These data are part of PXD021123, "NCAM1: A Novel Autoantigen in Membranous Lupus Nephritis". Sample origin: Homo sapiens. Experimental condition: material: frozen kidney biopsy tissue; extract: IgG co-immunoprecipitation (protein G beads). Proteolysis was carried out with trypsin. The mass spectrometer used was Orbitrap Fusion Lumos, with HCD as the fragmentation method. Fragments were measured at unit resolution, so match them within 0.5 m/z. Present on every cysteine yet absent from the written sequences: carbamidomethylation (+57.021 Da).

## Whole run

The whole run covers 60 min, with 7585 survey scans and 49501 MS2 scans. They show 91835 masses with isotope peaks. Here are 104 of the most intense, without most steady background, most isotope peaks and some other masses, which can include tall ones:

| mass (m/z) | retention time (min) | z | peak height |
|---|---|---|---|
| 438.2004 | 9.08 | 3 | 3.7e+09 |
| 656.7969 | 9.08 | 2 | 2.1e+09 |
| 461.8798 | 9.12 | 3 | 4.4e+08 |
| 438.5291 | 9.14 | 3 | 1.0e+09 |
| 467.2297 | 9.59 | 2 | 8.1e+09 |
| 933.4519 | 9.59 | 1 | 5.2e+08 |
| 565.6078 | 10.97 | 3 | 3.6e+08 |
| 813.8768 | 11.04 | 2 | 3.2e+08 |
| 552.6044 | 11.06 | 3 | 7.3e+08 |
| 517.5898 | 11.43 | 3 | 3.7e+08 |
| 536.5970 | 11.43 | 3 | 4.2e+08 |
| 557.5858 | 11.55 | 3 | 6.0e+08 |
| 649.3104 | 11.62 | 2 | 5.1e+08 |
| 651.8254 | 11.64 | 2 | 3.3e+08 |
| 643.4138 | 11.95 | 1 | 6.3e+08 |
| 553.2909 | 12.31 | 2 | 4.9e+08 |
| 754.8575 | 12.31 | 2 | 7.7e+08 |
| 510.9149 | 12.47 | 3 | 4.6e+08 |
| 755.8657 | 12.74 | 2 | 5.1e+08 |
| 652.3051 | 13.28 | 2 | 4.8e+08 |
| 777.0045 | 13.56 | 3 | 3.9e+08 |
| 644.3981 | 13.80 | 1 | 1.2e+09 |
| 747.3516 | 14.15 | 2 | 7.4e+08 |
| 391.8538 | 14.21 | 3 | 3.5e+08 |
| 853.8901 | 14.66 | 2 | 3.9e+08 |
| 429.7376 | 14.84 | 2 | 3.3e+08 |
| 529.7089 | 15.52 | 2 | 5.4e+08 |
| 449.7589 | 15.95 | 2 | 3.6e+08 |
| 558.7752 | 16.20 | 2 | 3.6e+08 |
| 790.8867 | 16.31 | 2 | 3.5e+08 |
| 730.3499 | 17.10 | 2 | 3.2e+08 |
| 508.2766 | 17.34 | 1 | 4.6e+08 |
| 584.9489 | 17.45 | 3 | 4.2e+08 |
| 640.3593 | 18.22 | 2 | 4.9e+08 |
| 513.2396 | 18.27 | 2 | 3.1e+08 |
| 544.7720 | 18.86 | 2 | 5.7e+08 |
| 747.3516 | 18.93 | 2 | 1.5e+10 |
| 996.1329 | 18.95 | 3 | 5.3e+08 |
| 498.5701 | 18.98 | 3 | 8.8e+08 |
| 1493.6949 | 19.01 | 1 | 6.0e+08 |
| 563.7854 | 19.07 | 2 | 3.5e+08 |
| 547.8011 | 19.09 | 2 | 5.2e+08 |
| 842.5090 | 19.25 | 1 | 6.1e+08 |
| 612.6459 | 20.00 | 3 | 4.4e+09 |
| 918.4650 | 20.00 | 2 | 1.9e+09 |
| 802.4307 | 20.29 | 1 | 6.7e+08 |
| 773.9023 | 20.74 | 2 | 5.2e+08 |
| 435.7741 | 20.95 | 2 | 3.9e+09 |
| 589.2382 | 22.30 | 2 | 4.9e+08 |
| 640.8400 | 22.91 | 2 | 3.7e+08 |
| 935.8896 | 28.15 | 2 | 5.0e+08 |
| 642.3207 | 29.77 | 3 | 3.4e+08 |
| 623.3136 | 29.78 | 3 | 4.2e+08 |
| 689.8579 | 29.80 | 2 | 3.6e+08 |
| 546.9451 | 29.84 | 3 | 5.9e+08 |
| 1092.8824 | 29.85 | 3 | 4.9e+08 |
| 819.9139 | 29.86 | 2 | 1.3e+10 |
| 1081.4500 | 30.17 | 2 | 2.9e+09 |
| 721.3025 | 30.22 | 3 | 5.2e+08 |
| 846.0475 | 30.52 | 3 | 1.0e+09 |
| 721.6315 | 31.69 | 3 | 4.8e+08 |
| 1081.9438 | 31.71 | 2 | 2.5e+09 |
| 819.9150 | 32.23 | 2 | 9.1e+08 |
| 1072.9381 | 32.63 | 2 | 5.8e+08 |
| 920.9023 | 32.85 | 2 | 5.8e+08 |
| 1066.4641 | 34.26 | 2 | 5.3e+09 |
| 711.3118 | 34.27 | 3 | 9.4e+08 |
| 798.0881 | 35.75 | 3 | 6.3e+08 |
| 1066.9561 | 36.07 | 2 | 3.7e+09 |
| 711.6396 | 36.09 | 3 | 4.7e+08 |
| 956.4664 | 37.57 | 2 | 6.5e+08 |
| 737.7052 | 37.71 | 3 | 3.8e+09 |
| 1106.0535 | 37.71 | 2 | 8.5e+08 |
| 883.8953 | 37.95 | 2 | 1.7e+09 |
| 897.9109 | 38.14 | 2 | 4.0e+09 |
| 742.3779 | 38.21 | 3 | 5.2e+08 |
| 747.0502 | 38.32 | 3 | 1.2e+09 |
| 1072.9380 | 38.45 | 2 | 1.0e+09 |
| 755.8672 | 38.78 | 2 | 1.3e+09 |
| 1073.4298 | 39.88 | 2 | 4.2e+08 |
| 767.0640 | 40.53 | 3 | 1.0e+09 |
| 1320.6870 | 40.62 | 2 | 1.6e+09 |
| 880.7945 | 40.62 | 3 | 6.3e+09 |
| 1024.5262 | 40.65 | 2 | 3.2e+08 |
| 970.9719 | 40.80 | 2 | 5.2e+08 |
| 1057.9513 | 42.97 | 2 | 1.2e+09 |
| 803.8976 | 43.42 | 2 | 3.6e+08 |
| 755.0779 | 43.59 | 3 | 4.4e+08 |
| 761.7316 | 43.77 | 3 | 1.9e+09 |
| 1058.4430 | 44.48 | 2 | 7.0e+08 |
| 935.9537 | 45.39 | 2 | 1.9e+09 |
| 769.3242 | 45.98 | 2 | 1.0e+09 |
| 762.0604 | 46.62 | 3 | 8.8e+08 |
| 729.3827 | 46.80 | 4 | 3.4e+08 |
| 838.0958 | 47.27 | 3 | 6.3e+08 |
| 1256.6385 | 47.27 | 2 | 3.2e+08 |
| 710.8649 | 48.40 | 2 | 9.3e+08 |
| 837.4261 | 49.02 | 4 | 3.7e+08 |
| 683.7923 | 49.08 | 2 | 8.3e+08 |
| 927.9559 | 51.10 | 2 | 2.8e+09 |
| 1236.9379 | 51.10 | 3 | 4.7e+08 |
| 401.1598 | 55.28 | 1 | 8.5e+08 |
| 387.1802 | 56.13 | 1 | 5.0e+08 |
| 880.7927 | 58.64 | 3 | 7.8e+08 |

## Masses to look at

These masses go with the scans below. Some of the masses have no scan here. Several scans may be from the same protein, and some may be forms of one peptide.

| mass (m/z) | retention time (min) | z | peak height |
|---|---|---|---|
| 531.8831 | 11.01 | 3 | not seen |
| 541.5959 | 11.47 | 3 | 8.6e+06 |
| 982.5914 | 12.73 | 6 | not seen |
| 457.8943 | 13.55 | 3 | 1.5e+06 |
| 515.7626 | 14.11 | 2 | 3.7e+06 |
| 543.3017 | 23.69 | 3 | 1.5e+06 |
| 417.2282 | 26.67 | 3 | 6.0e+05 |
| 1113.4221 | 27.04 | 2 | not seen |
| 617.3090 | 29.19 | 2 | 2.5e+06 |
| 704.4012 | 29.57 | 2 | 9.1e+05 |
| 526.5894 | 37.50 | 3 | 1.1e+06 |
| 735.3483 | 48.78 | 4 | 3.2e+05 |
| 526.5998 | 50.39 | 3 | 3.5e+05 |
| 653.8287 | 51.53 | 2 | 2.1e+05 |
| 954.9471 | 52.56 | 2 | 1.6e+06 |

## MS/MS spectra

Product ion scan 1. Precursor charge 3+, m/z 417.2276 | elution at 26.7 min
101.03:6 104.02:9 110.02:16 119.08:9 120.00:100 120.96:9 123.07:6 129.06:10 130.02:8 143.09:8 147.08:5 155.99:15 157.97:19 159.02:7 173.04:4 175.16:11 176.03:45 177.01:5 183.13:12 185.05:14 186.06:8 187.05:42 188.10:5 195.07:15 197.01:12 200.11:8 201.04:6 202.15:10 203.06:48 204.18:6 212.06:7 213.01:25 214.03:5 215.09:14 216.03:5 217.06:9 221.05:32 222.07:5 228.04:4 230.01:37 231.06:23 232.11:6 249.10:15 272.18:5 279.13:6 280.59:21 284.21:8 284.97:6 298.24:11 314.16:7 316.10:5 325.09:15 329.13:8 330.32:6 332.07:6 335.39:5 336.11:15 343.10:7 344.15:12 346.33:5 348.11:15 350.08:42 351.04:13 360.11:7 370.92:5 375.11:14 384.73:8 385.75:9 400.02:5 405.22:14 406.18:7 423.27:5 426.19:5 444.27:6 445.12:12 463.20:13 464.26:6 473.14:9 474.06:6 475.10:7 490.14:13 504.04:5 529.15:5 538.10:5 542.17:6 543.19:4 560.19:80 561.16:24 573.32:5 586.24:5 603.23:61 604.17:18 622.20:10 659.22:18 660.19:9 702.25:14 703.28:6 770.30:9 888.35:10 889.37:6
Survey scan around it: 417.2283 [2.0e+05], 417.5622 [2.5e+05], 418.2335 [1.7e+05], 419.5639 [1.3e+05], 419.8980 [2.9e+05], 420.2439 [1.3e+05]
Rank 1: FTITQVPIHGH (confidence 0.99)
Fragment assignments: {"imm. H": 110.02, "imm. F": 120.00, "y1": 155.99, "y3²⁺": 176.03, "y2": 213.01, "a2": 221.05, "b2": 249.10, "y5²⁺": 280.59, "y3-H2O": 332.07, "b3-H2O": 344.15, "y3": 350.08, "y3 13C": 351.04, "y4 or b4": 463.20, "y5": 560.19, "y5 13C": 561.16, "y6": 659.22, "y6 13C": 660.19, "y7-NH3 or b7-NH3": 770.30, "y8": 888.35, "y8 13C": 889.37}

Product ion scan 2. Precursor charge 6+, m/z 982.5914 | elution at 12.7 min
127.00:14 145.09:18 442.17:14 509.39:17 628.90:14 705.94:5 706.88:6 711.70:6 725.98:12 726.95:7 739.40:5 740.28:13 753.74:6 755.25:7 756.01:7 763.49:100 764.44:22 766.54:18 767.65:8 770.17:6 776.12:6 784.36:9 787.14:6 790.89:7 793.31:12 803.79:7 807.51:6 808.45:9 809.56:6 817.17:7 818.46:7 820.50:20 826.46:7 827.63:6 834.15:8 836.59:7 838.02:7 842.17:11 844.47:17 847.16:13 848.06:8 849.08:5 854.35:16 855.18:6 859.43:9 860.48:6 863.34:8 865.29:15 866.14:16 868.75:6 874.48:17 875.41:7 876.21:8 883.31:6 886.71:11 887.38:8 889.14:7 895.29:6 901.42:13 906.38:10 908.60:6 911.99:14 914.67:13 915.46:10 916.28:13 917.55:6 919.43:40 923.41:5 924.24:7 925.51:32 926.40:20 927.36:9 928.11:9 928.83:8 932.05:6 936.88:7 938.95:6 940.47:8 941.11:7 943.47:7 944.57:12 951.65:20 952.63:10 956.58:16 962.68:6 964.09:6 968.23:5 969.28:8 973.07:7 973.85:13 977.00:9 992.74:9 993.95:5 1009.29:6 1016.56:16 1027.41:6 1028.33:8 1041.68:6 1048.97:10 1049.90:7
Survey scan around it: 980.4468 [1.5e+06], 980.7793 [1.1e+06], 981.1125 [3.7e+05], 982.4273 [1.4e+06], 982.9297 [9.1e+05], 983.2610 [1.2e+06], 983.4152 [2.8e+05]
Rank 1: not identified

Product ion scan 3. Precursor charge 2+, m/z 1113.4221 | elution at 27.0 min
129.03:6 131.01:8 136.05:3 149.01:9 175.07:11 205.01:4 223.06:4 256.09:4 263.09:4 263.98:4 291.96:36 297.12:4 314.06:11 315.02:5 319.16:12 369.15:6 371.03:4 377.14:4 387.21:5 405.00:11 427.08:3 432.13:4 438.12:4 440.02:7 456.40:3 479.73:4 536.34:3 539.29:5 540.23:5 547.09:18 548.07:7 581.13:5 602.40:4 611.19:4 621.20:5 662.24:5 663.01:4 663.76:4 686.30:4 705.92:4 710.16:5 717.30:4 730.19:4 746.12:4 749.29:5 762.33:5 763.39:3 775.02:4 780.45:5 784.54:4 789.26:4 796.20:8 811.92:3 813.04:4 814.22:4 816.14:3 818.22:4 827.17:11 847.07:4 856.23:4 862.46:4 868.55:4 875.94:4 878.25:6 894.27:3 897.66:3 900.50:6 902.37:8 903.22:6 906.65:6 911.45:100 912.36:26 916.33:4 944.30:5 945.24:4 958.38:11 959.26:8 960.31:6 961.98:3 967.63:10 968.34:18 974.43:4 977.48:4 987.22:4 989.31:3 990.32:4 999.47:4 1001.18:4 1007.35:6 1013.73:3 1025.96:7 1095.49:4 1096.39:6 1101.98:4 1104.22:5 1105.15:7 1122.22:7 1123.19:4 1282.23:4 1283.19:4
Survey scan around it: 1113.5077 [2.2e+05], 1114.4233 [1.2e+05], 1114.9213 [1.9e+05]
Rank 1: MCIPASFHCDEESDCPDR (confidence 0.99)
Fragment assignments: {"y1": 175.07, "a2": 263.98, "b2": 291.96, "a3": 377.14, "b3": 405.00, "y4": 547.09, "y4 13C": 548.07, "y5": 662.24, "y6": 749.29, "b7-H2O": 789.26, "y13²⁺": 827.17, "y7": 878.25, "y15-H2O²⁺": 902.37, "y15²⁺": 911.45, "a8": 916.33, "b8": 944.30, "y16²⁺": 968.34, "y8": 1007.35, "y9": 1122.22, "y9 13C": 1123.19, "y10": 1282.23, "y10 13C": 1283.19}

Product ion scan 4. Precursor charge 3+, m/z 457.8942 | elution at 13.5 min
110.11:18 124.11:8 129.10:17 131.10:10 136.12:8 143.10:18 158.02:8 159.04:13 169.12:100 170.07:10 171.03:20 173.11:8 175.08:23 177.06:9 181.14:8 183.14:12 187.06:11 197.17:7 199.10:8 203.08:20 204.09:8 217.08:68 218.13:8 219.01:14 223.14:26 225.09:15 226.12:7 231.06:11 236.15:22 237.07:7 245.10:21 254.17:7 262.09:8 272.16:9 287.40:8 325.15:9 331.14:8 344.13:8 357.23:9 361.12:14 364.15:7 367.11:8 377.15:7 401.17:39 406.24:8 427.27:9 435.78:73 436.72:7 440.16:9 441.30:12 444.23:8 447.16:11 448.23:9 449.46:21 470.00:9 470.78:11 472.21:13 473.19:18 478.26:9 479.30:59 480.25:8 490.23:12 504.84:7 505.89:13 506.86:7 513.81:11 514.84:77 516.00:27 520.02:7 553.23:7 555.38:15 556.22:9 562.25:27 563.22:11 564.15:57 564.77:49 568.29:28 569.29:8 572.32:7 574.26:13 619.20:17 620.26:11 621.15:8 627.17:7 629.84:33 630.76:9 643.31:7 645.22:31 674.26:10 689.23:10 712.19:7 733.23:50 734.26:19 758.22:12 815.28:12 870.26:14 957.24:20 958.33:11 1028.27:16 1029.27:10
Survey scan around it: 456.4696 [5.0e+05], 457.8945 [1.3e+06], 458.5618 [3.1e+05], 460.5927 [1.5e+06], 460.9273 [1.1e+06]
Rank 1: LMVASHNEESVR (confidence 0.99)
Fragment assignments: {"imm. H": 110.11, "y1-NH3": 158.02, "y1": 175.08, "y3²⁺": 181.14, "a2": 217.08, "b2": 245.10, "y3": 361.12, "y6²⁺": 367.11, "b7²⁺": 377.15, "y7²⁺": 435.78, "y4-H2O": 472.21, "y4-NH3": 473.19, "y8²⁺": 479.30, "y4": 490.23, "y9²⁺": 514.84, "y10²⁺": 564.15, "y5": 619.20, "y11²⁺": 629.84, "y6": 733.23, "y6 13C": 734.26, "y7": 870.26, "y8": 957.24, "y8 13C": 958.33, "y9": 1028.27, "y9 13C": 1029.27}

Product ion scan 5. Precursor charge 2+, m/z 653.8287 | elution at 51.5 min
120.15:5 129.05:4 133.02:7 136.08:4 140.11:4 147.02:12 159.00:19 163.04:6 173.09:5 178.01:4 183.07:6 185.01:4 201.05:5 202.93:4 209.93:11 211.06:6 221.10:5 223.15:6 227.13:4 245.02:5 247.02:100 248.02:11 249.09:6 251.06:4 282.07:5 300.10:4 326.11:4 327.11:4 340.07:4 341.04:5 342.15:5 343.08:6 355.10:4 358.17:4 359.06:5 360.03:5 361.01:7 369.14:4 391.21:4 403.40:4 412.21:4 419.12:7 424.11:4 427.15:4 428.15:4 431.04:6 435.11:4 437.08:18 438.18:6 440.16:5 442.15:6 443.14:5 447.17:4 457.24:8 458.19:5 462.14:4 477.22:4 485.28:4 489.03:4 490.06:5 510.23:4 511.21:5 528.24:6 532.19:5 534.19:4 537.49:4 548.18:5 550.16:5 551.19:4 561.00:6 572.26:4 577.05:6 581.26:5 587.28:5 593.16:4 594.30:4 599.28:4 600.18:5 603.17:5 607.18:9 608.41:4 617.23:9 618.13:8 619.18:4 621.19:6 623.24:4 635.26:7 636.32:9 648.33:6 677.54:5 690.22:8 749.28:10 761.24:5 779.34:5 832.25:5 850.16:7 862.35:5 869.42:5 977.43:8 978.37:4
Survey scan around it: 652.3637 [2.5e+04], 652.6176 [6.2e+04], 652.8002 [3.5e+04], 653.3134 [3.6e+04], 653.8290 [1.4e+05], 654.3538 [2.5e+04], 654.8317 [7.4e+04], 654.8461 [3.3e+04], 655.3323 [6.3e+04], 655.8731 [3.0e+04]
Rank 1: SYWLASAAPLPM (confidence 0.99)
Fragment assignments: {"imm. Y": 136.08, "imm. W": 159.00, "y2": 247.02, "b2": 251.06, "y3": 360.03, "b3-H2O": 419.12, "b3": 437.08, "b3 13C": 438.18, "y4": 457.24, "y5-H2O": 510.23, "y5": 528.24, "b4-H2O": 532.19, "b4": 550.16, "y6": 599.28, "b5-H2O": 603.17, "b5": 621.19, "b6-H2O": 690.22, "b7-H2O": 761.24, "b7": 779.34}

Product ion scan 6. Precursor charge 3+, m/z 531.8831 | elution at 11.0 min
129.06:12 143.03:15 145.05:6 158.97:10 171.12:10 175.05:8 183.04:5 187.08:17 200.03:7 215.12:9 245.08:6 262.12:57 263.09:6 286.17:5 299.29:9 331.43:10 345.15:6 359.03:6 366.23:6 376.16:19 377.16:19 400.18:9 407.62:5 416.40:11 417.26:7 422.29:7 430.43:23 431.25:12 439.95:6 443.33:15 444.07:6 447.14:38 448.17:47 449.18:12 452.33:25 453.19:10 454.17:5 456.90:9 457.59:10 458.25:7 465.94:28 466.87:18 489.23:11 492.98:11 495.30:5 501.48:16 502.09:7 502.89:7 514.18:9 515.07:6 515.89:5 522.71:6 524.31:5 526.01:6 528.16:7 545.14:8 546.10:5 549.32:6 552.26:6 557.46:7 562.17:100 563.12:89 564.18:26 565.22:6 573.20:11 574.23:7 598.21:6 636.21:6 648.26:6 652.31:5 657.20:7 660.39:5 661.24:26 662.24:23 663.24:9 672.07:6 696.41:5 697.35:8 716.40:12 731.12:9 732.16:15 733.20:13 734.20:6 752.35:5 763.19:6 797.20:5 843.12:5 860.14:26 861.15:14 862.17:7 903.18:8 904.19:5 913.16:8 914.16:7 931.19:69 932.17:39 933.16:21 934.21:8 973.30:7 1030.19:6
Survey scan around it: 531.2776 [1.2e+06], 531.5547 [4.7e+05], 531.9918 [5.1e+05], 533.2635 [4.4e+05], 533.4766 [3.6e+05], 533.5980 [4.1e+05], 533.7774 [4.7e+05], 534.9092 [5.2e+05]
Rank 1: none found

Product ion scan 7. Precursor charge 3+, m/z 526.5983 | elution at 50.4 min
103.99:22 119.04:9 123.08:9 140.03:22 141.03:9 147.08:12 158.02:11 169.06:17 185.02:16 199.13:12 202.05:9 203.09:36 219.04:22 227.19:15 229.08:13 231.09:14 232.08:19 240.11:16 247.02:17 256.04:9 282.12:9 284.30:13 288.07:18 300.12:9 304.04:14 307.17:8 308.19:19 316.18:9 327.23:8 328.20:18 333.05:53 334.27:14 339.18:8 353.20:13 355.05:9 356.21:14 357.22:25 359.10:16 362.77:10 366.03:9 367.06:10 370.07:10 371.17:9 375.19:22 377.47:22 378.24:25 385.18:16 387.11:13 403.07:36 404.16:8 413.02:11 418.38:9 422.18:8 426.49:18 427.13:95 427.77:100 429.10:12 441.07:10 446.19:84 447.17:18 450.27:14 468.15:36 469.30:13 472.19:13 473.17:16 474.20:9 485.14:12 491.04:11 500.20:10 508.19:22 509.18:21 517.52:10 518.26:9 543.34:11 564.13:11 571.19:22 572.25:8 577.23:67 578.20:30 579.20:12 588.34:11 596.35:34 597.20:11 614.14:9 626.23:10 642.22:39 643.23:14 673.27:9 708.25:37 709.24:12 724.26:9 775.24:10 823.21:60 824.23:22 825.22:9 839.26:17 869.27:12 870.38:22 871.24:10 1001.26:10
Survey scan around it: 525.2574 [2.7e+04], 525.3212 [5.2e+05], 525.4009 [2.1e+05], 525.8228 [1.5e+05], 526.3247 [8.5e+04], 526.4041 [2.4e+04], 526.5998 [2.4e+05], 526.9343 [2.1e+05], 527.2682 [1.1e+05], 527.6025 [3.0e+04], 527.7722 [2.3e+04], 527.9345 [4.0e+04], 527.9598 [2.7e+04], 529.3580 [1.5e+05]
Rank 1: M[Oxidation]VGVPAALDMMLTGR (confidence 0.75); alternatively MVGVP[Oxidation]AALDMMLTGR (confidence 0.10)
Fragment assignments for the leading candidate: {"imm. M": 103.99, "a2": 219.04, "y2": 232.08, "b2": 247.02, "b3": 304.04, "y3": 333.05, "b8²⁺": 378.24, "b4": 403.07, "b4 13C": 404.16, "y4": 446.19, "y4 13C": 447.17, "b5": 500.20, "b6": 571.19, "b6 13C": 572.25, "y5": 577.23, "y5 13C": 578.20, "y11²⁺": 588.34, "b7": 642.22, "b7 13C": 643.23, "y6": 708.25, "y6 13C": 709.24, "y7": 823.21, "y7 13C": 824.23, "b9": 870.38, "b9 13C": 871.24}

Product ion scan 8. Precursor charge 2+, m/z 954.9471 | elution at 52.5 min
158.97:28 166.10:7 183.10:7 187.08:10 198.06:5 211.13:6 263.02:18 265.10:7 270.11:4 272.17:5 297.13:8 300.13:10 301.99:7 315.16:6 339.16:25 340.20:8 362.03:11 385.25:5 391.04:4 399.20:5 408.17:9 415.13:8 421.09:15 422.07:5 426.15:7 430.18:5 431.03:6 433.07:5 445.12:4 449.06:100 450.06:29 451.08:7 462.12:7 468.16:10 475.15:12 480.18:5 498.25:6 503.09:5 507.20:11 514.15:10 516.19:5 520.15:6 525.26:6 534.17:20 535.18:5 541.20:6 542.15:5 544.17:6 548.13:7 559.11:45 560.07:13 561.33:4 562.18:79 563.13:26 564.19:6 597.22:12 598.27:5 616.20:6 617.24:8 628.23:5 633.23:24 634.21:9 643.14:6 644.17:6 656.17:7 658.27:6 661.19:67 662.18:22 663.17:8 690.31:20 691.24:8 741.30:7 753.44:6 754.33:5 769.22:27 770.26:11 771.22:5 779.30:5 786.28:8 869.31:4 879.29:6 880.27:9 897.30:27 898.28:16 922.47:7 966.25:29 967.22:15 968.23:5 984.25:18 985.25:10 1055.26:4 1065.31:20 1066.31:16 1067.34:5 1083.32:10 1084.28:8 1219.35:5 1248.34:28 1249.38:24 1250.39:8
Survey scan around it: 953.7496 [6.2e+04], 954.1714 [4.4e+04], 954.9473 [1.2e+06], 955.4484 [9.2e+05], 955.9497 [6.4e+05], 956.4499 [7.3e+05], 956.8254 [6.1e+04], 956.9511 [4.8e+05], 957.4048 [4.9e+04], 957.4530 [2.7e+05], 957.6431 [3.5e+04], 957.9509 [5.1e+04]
Rank 1: M[Oxidation]DWLVPATCEPIQSVF (confidence 0.98)
Fragment assignments: {"imm. W": 158.97, "y1": 166.10, "b2": 263.02, "y2": 265.10, "a3": 421.09, "b3-H2O": 431.03, "b3": 449.06, "b3 13C": 450.06, "y4-H2O": 462.12, "y4": 480.18, "a4": 534.17, "b4-H2O": 544.17, "b4": 562.18, "b4 13C": 563.13, "a5": 633.23, "b5-H2O": 643.14, "b5": 661.19, "b5 13C": 662.18, "y6": 690.31, "y6 13C": 691.24, "b10": 1219.35}

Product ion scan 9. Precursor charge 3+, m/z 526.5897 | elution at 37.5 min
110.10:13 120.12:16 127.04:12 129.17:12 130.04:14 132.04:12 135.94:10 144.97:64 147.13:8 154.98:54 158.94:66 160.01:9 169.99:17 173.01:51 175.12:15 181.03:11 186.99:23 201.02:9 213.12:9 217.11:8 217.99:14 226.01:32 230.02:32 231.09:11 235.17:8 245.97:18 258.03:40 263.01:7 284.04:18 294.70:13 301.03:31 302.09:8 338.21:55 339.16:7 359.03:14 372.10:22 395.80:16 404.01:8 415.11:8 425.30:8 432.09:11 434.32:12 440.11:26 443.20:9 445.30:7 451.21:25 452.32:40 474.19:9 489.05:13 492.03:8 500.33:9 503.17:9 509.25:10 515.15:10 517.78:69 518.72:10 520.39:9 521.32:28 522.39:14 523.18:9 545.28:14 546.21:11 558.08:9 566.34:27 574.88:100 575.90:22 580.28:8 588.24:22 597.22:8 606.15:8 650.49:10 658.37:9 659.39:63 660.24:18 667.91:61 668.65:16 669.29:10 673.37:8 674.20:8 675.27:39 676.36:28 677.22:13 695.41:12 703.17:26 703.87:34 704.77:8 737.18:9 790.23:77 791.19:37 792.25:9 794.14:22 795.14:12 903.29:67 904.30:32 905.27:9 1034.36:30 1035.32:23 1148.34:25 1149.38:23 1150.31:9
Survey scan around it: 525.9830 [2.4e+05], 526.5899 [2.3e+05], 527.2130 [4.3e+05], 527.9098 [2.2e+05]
Rank 1: ATAWNMLDSHLYR (confidence 0.99)
Fragment assignments: {"imm. H": 110.10, "imm. Y": 135.94, "a2": 144.97, "b2-H2O": 154.98, "imm. W": 158.94, "b2": 173.01, "y1": 175.12, "b3-H2O or y3²⁺": 226.01, "y4²⁺": 294.70, "y2 or b6²⁺": 338.21, "y6²⁺": 395.80, "b8-H2O²⁺ or y7-H2O²⁺": 443.20, "y3": 451.21, "y7²⁺ or b8²⁺": 452.32, "y8²⁺": 517.78, "y9²⁺": 574.88, "y4": 588.24, "y10²⁺": 667.91, "y5": 675.27, "y11²⁺": 703.17, "y6": 790.23, "y6 13C": 791.19, "y7 or b8": 903.29, "y8": 1034.36, "y8 13C": 1035.32, "y9": 1148.34}

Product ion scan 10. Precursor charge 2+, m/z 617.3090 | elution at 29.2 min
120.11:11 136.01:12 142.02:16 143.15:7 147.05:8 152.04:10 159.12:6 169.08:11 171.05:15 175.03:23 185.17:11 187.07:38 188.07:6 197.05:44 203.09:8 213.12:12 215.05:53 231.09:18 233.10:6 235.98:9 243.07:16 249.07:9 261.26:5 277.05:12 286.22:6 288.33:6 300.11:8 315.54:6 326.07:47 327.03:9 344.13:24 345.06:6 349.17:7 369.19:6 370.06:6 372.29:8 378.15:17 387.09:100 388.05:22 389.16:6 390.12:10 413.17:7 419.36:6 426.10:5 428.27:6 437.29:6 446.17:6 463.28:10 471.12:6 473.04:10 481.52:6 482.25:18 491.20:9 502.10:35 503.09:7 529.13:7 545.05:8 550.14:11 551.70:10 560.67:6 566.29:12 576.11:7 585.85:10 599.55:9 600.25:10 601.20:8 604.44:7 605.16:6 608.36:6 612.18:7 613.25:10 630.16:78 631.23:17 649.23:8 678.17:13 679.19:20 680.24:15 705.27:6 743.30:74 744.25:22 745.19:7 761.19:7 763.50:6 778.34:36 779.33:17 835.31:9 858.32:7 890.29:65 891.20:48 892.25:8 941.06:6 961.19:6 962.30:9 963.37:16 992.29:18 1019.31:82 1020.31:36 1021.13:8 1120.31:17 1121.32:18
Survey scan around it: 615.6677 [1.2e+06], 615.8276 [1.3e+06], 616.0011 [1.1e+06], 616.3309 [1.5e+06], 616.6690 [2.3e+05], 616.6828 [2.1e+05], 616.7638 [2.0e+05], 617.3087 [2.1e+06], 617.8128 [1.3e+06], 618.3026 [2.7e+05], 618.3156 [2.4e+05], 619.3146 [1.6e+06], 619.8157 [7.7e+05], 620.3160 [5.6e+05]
Rank 1: LTEFLQDPDR (confidence 0.99)
Fragment assignments: {"imm. F": 120.11, "y1": 175.03, "a2": 187.07, "b2-H2O": 197.05, "b2": 215.05, "y5²⁺": 315.54, "b3-H2O": 326.07, "b3": 344.13, "y6²⁺": 372.29, "y3": 387.09, "y3 13C": 388.05, "b4-H2O": 473.04, "b4": 491.20, "y4": 502.10, "y4 13C": 503.09, "y9²⁺": 560.67, "p-H2O²⁺": 608.36, "y5-H2O": 612.18, "y5": 630.16, "y5 13C": 631.23, "y6": 743.30, "y6 13C": 744.25, "y7": 890.29, "y7 13C": 891.20, "y8": 1019.31, "y8 13C": 1020.31, "y9": 1120.31}

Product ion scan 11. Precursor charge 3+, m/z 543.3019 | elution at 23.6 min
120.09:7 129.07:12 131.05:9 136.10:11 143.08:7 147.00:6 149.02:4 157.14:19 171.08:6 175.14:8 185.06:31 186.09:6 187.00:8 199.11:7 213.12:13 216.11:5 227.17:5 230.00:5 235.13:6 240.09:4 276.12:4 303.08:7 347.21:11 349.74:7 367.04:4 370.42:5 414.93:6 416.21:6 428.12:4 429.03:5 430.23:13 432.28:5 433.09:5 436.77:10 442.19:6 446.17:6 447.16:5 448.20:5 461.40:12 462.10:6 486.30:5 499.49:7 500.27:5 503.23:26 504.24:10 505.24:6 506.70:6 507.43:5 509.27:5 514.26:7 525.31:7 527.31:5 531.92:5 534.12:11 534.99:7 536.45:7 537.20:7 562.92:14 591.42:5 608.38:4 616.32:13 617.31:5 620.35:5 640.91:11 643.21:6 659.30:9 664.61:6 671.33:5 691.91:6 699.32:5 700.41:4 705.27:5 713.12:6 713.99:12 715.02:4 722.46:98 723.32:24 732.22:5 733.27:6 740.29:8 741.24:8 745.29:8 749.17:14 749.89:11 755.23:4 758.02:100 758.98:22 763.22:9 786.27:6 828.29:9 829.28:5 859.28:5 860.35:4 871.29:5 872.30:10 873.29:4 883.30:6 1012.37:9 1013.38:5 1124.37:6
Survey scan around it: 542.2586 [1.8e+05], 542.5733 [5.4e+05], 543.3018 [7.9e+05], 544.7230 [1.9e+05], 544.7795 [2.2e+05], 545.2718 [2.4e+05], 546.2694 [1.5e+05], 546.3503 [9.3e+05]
Rank 1: IAYRPPGQELGVATR (confidence 0.99)
Fragment assignments: {"imm. Y": 136.10, "a2 or y1-H2O": 157.14, "y1": 175.14, "b2": 185.06, "y2": 276.12, "y3": 347.21, "b8²⁺": 442.19, "y4": 446.17, "y5": 503.23, "b9²⁺": 506.70, "y10²⁺": 514.26, "y11²⁺": 562.92, "y6": 616.32, "y6 13C": 617.31, "y12²⁺": 640.91, "y13²⁺": 722.46, "y7": 745.29, "y14²⁺": 758.02, "b9": 1012.37, "b9 13C": 1013.38}

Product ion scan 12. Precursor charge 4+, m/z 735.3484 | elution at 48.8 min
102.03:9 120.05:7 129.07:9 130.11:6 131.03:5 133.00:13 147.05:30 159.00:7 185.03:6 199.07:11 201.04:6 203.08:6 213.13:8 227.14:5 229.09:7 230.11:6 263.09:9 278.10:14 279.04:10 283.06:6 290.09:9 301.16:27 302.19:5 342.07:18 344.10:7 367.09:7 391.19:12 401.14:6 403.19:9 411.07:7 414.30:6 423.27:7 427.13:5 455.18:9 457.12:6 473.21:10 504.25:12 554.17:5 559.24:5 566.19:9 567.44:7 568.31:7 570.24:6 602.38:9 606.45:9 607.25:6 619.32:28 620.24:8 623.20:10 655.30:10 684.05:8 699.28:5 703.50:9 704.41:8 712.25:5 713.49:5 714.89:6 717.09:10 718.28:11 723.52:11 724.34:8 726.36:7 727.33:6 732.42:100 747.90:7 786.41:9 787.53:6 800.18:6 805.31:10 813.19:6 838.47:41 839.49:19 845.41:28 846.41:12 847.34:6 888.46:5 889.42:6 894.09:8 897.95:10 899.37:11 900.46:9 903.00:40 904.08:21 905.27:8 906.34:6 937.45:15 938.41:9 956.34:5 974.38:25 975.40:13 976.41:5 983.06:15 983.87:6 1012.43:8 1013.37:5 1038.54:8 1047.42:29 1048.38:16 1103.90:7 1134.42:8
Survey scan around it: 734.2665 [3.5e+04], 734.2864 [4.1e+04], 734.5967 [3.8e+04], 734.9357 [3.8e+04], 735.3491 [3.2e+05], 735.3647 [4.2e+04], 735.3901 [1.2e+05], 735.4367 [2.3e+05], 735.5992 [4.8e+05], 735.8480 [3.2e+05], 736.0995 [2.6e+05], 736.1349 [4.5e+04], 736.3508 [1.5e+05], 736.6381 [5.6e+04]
Rank 1: GPEGPQGPPGHQGPP[Oxidation]GPDECEILDIIMK (confidence 0.40); alternatively GPEGPQGPP[Oxidation]GHQGPPGPDECEILDIIMK (confidence 0.15); alternatively GPEGPQGPPGHQGPPGP[Oxidation]DECEILDIIMK (confidence 0.05); alternatively GPEGPQGPPGHQGP[Oxidation]PGPDECEILDIIMK (confidence 0.05)
Fragment assignments for the leading candidate: {"y1-H2O": 129.07, "y1": 147.05, "y2": 278.10, "y3": 391.19, "y4": 504.25, "b6": 566.19, "b12²⁺": 570.24, "y5": 619.32, "y5 13C": 620.24, "b7": 623.20, "b16-H2O²⁺": 723.52, "y6": 732.42, "b18²⁺": 838.47, "y7": 845.41, "b19-H2O²⁺": 894.09, "b19²⁺": 903.00, "b20²⁺": 983.06, "b21-H2O²⁺": 1038.54, "b21²⁺": 1047.42, "b22²⁺": 1103.90}

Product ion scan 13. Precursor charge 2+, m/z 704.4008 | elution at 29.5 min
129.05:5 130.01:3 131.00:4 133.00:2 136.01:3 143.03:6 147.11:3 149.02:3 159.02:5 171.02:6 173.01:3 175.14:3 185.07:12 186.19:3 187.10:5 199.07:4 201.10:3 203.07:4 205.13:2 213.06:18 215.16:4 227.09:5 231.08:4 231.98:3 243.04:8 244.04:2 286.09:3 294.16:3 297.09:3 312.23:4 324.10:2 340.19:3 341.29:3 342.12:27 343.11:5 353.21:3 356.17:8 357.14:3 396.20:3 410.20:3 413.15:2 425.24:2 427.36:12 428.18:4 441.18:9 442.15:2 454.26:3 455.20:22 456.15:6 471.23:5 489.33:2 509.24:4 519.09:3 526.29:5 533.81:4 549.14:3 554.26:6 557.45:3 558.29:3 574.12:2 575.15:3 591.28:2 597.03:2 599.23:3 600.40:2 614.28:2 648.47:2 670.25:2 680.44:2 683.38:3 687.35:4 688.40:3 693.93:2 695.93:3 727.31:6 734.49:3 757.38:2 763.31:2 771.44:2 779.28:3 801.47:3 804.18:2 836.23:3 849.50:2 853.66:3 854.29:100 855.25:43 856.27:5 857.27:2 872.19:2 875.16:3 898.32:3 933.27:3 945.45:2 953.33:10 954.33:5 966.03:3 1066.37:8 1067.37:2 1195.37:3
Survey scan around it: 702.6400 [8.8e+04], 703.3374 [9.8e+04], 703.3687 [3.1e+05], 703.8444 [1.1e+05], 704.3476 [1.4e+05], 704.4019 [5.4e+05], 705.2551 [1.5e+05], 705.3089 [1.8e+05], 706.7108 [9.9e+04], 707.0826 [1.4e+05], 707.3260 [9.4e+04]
Rank 1: VLELVPSAQPGAAR (confidence 0.99)
Fragment assignments: {"y1": 175.14, "a2": 185.07, "b2": 213.06, "b3-H2O": 324.10, "b3": 342.12, "y9²⁺ or a4": 427.36, "b4": 455.20, "b4 13C": 456.15, "y5": 471.23, "a5": 526.29, "b5": 554.26, "y6": 599.23, "y7": 670.25, "y8": 757.38, "y9": 854.29, "y9 13C": 855.25, "y10": 953.33, "y10 13C": 954.33}

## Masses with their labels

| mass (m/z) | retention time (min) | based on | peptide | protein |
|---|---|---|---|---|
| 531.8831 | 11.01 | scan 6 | not assigned | - |
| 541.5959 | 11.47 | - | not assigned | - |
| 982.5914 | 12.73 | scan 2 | not assigned | - |
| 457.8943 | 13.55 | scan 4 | LMVASHNEESVR | PRODH2 |
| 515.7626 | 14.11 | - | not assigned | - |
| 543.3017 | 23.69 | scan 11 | IAYRPPGQELGVATR | FREM2 |
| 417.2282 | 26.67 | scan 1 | FTITQVPIHGH | FREM2 |
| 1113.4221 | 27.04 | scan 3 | MCIPASFHCDEESDCPDR | HSPG2 |
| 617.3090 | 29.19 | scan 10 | LTEFLQDPDR | GAL3ST1 |
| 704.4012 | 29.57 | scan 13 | VLELVPSAQPGAAR | VWA1 |
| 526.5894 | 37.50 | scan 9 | ATAWNMLDSHLYR | GAL3ST1 |
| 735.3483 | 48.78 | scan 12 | GPEGPQGPPGHQGPP[Oxidation]GPDECEILDIIMK (only a guess) | COL6A1, if the peptide is right |
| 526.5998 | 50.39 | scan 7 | M[Oxidation]VGVPAALDMMLTGR (site uncertain) | HADHA |
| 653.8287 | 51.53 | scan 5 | SYWLASAAPLPM | COL4A4 |
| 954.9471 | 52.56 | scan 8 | M[Oxidation]DWLVPATCEPIQSVF | VTN |

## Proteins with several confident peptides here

- Scans 1 and 11: 2 peptides of FRAS1-related extracellular matrix protein 2 (FREM2, Q5SZK8). These scans cover residues 784-798 and 1570-1580 of its 3169 residues.
- Scans 9 and 10: 2 peptides of Galactosylceramide sulfotransferase (GAL3ST1, Q99999). These scans cover residues 193-202 and 297-309 of its 423 residues.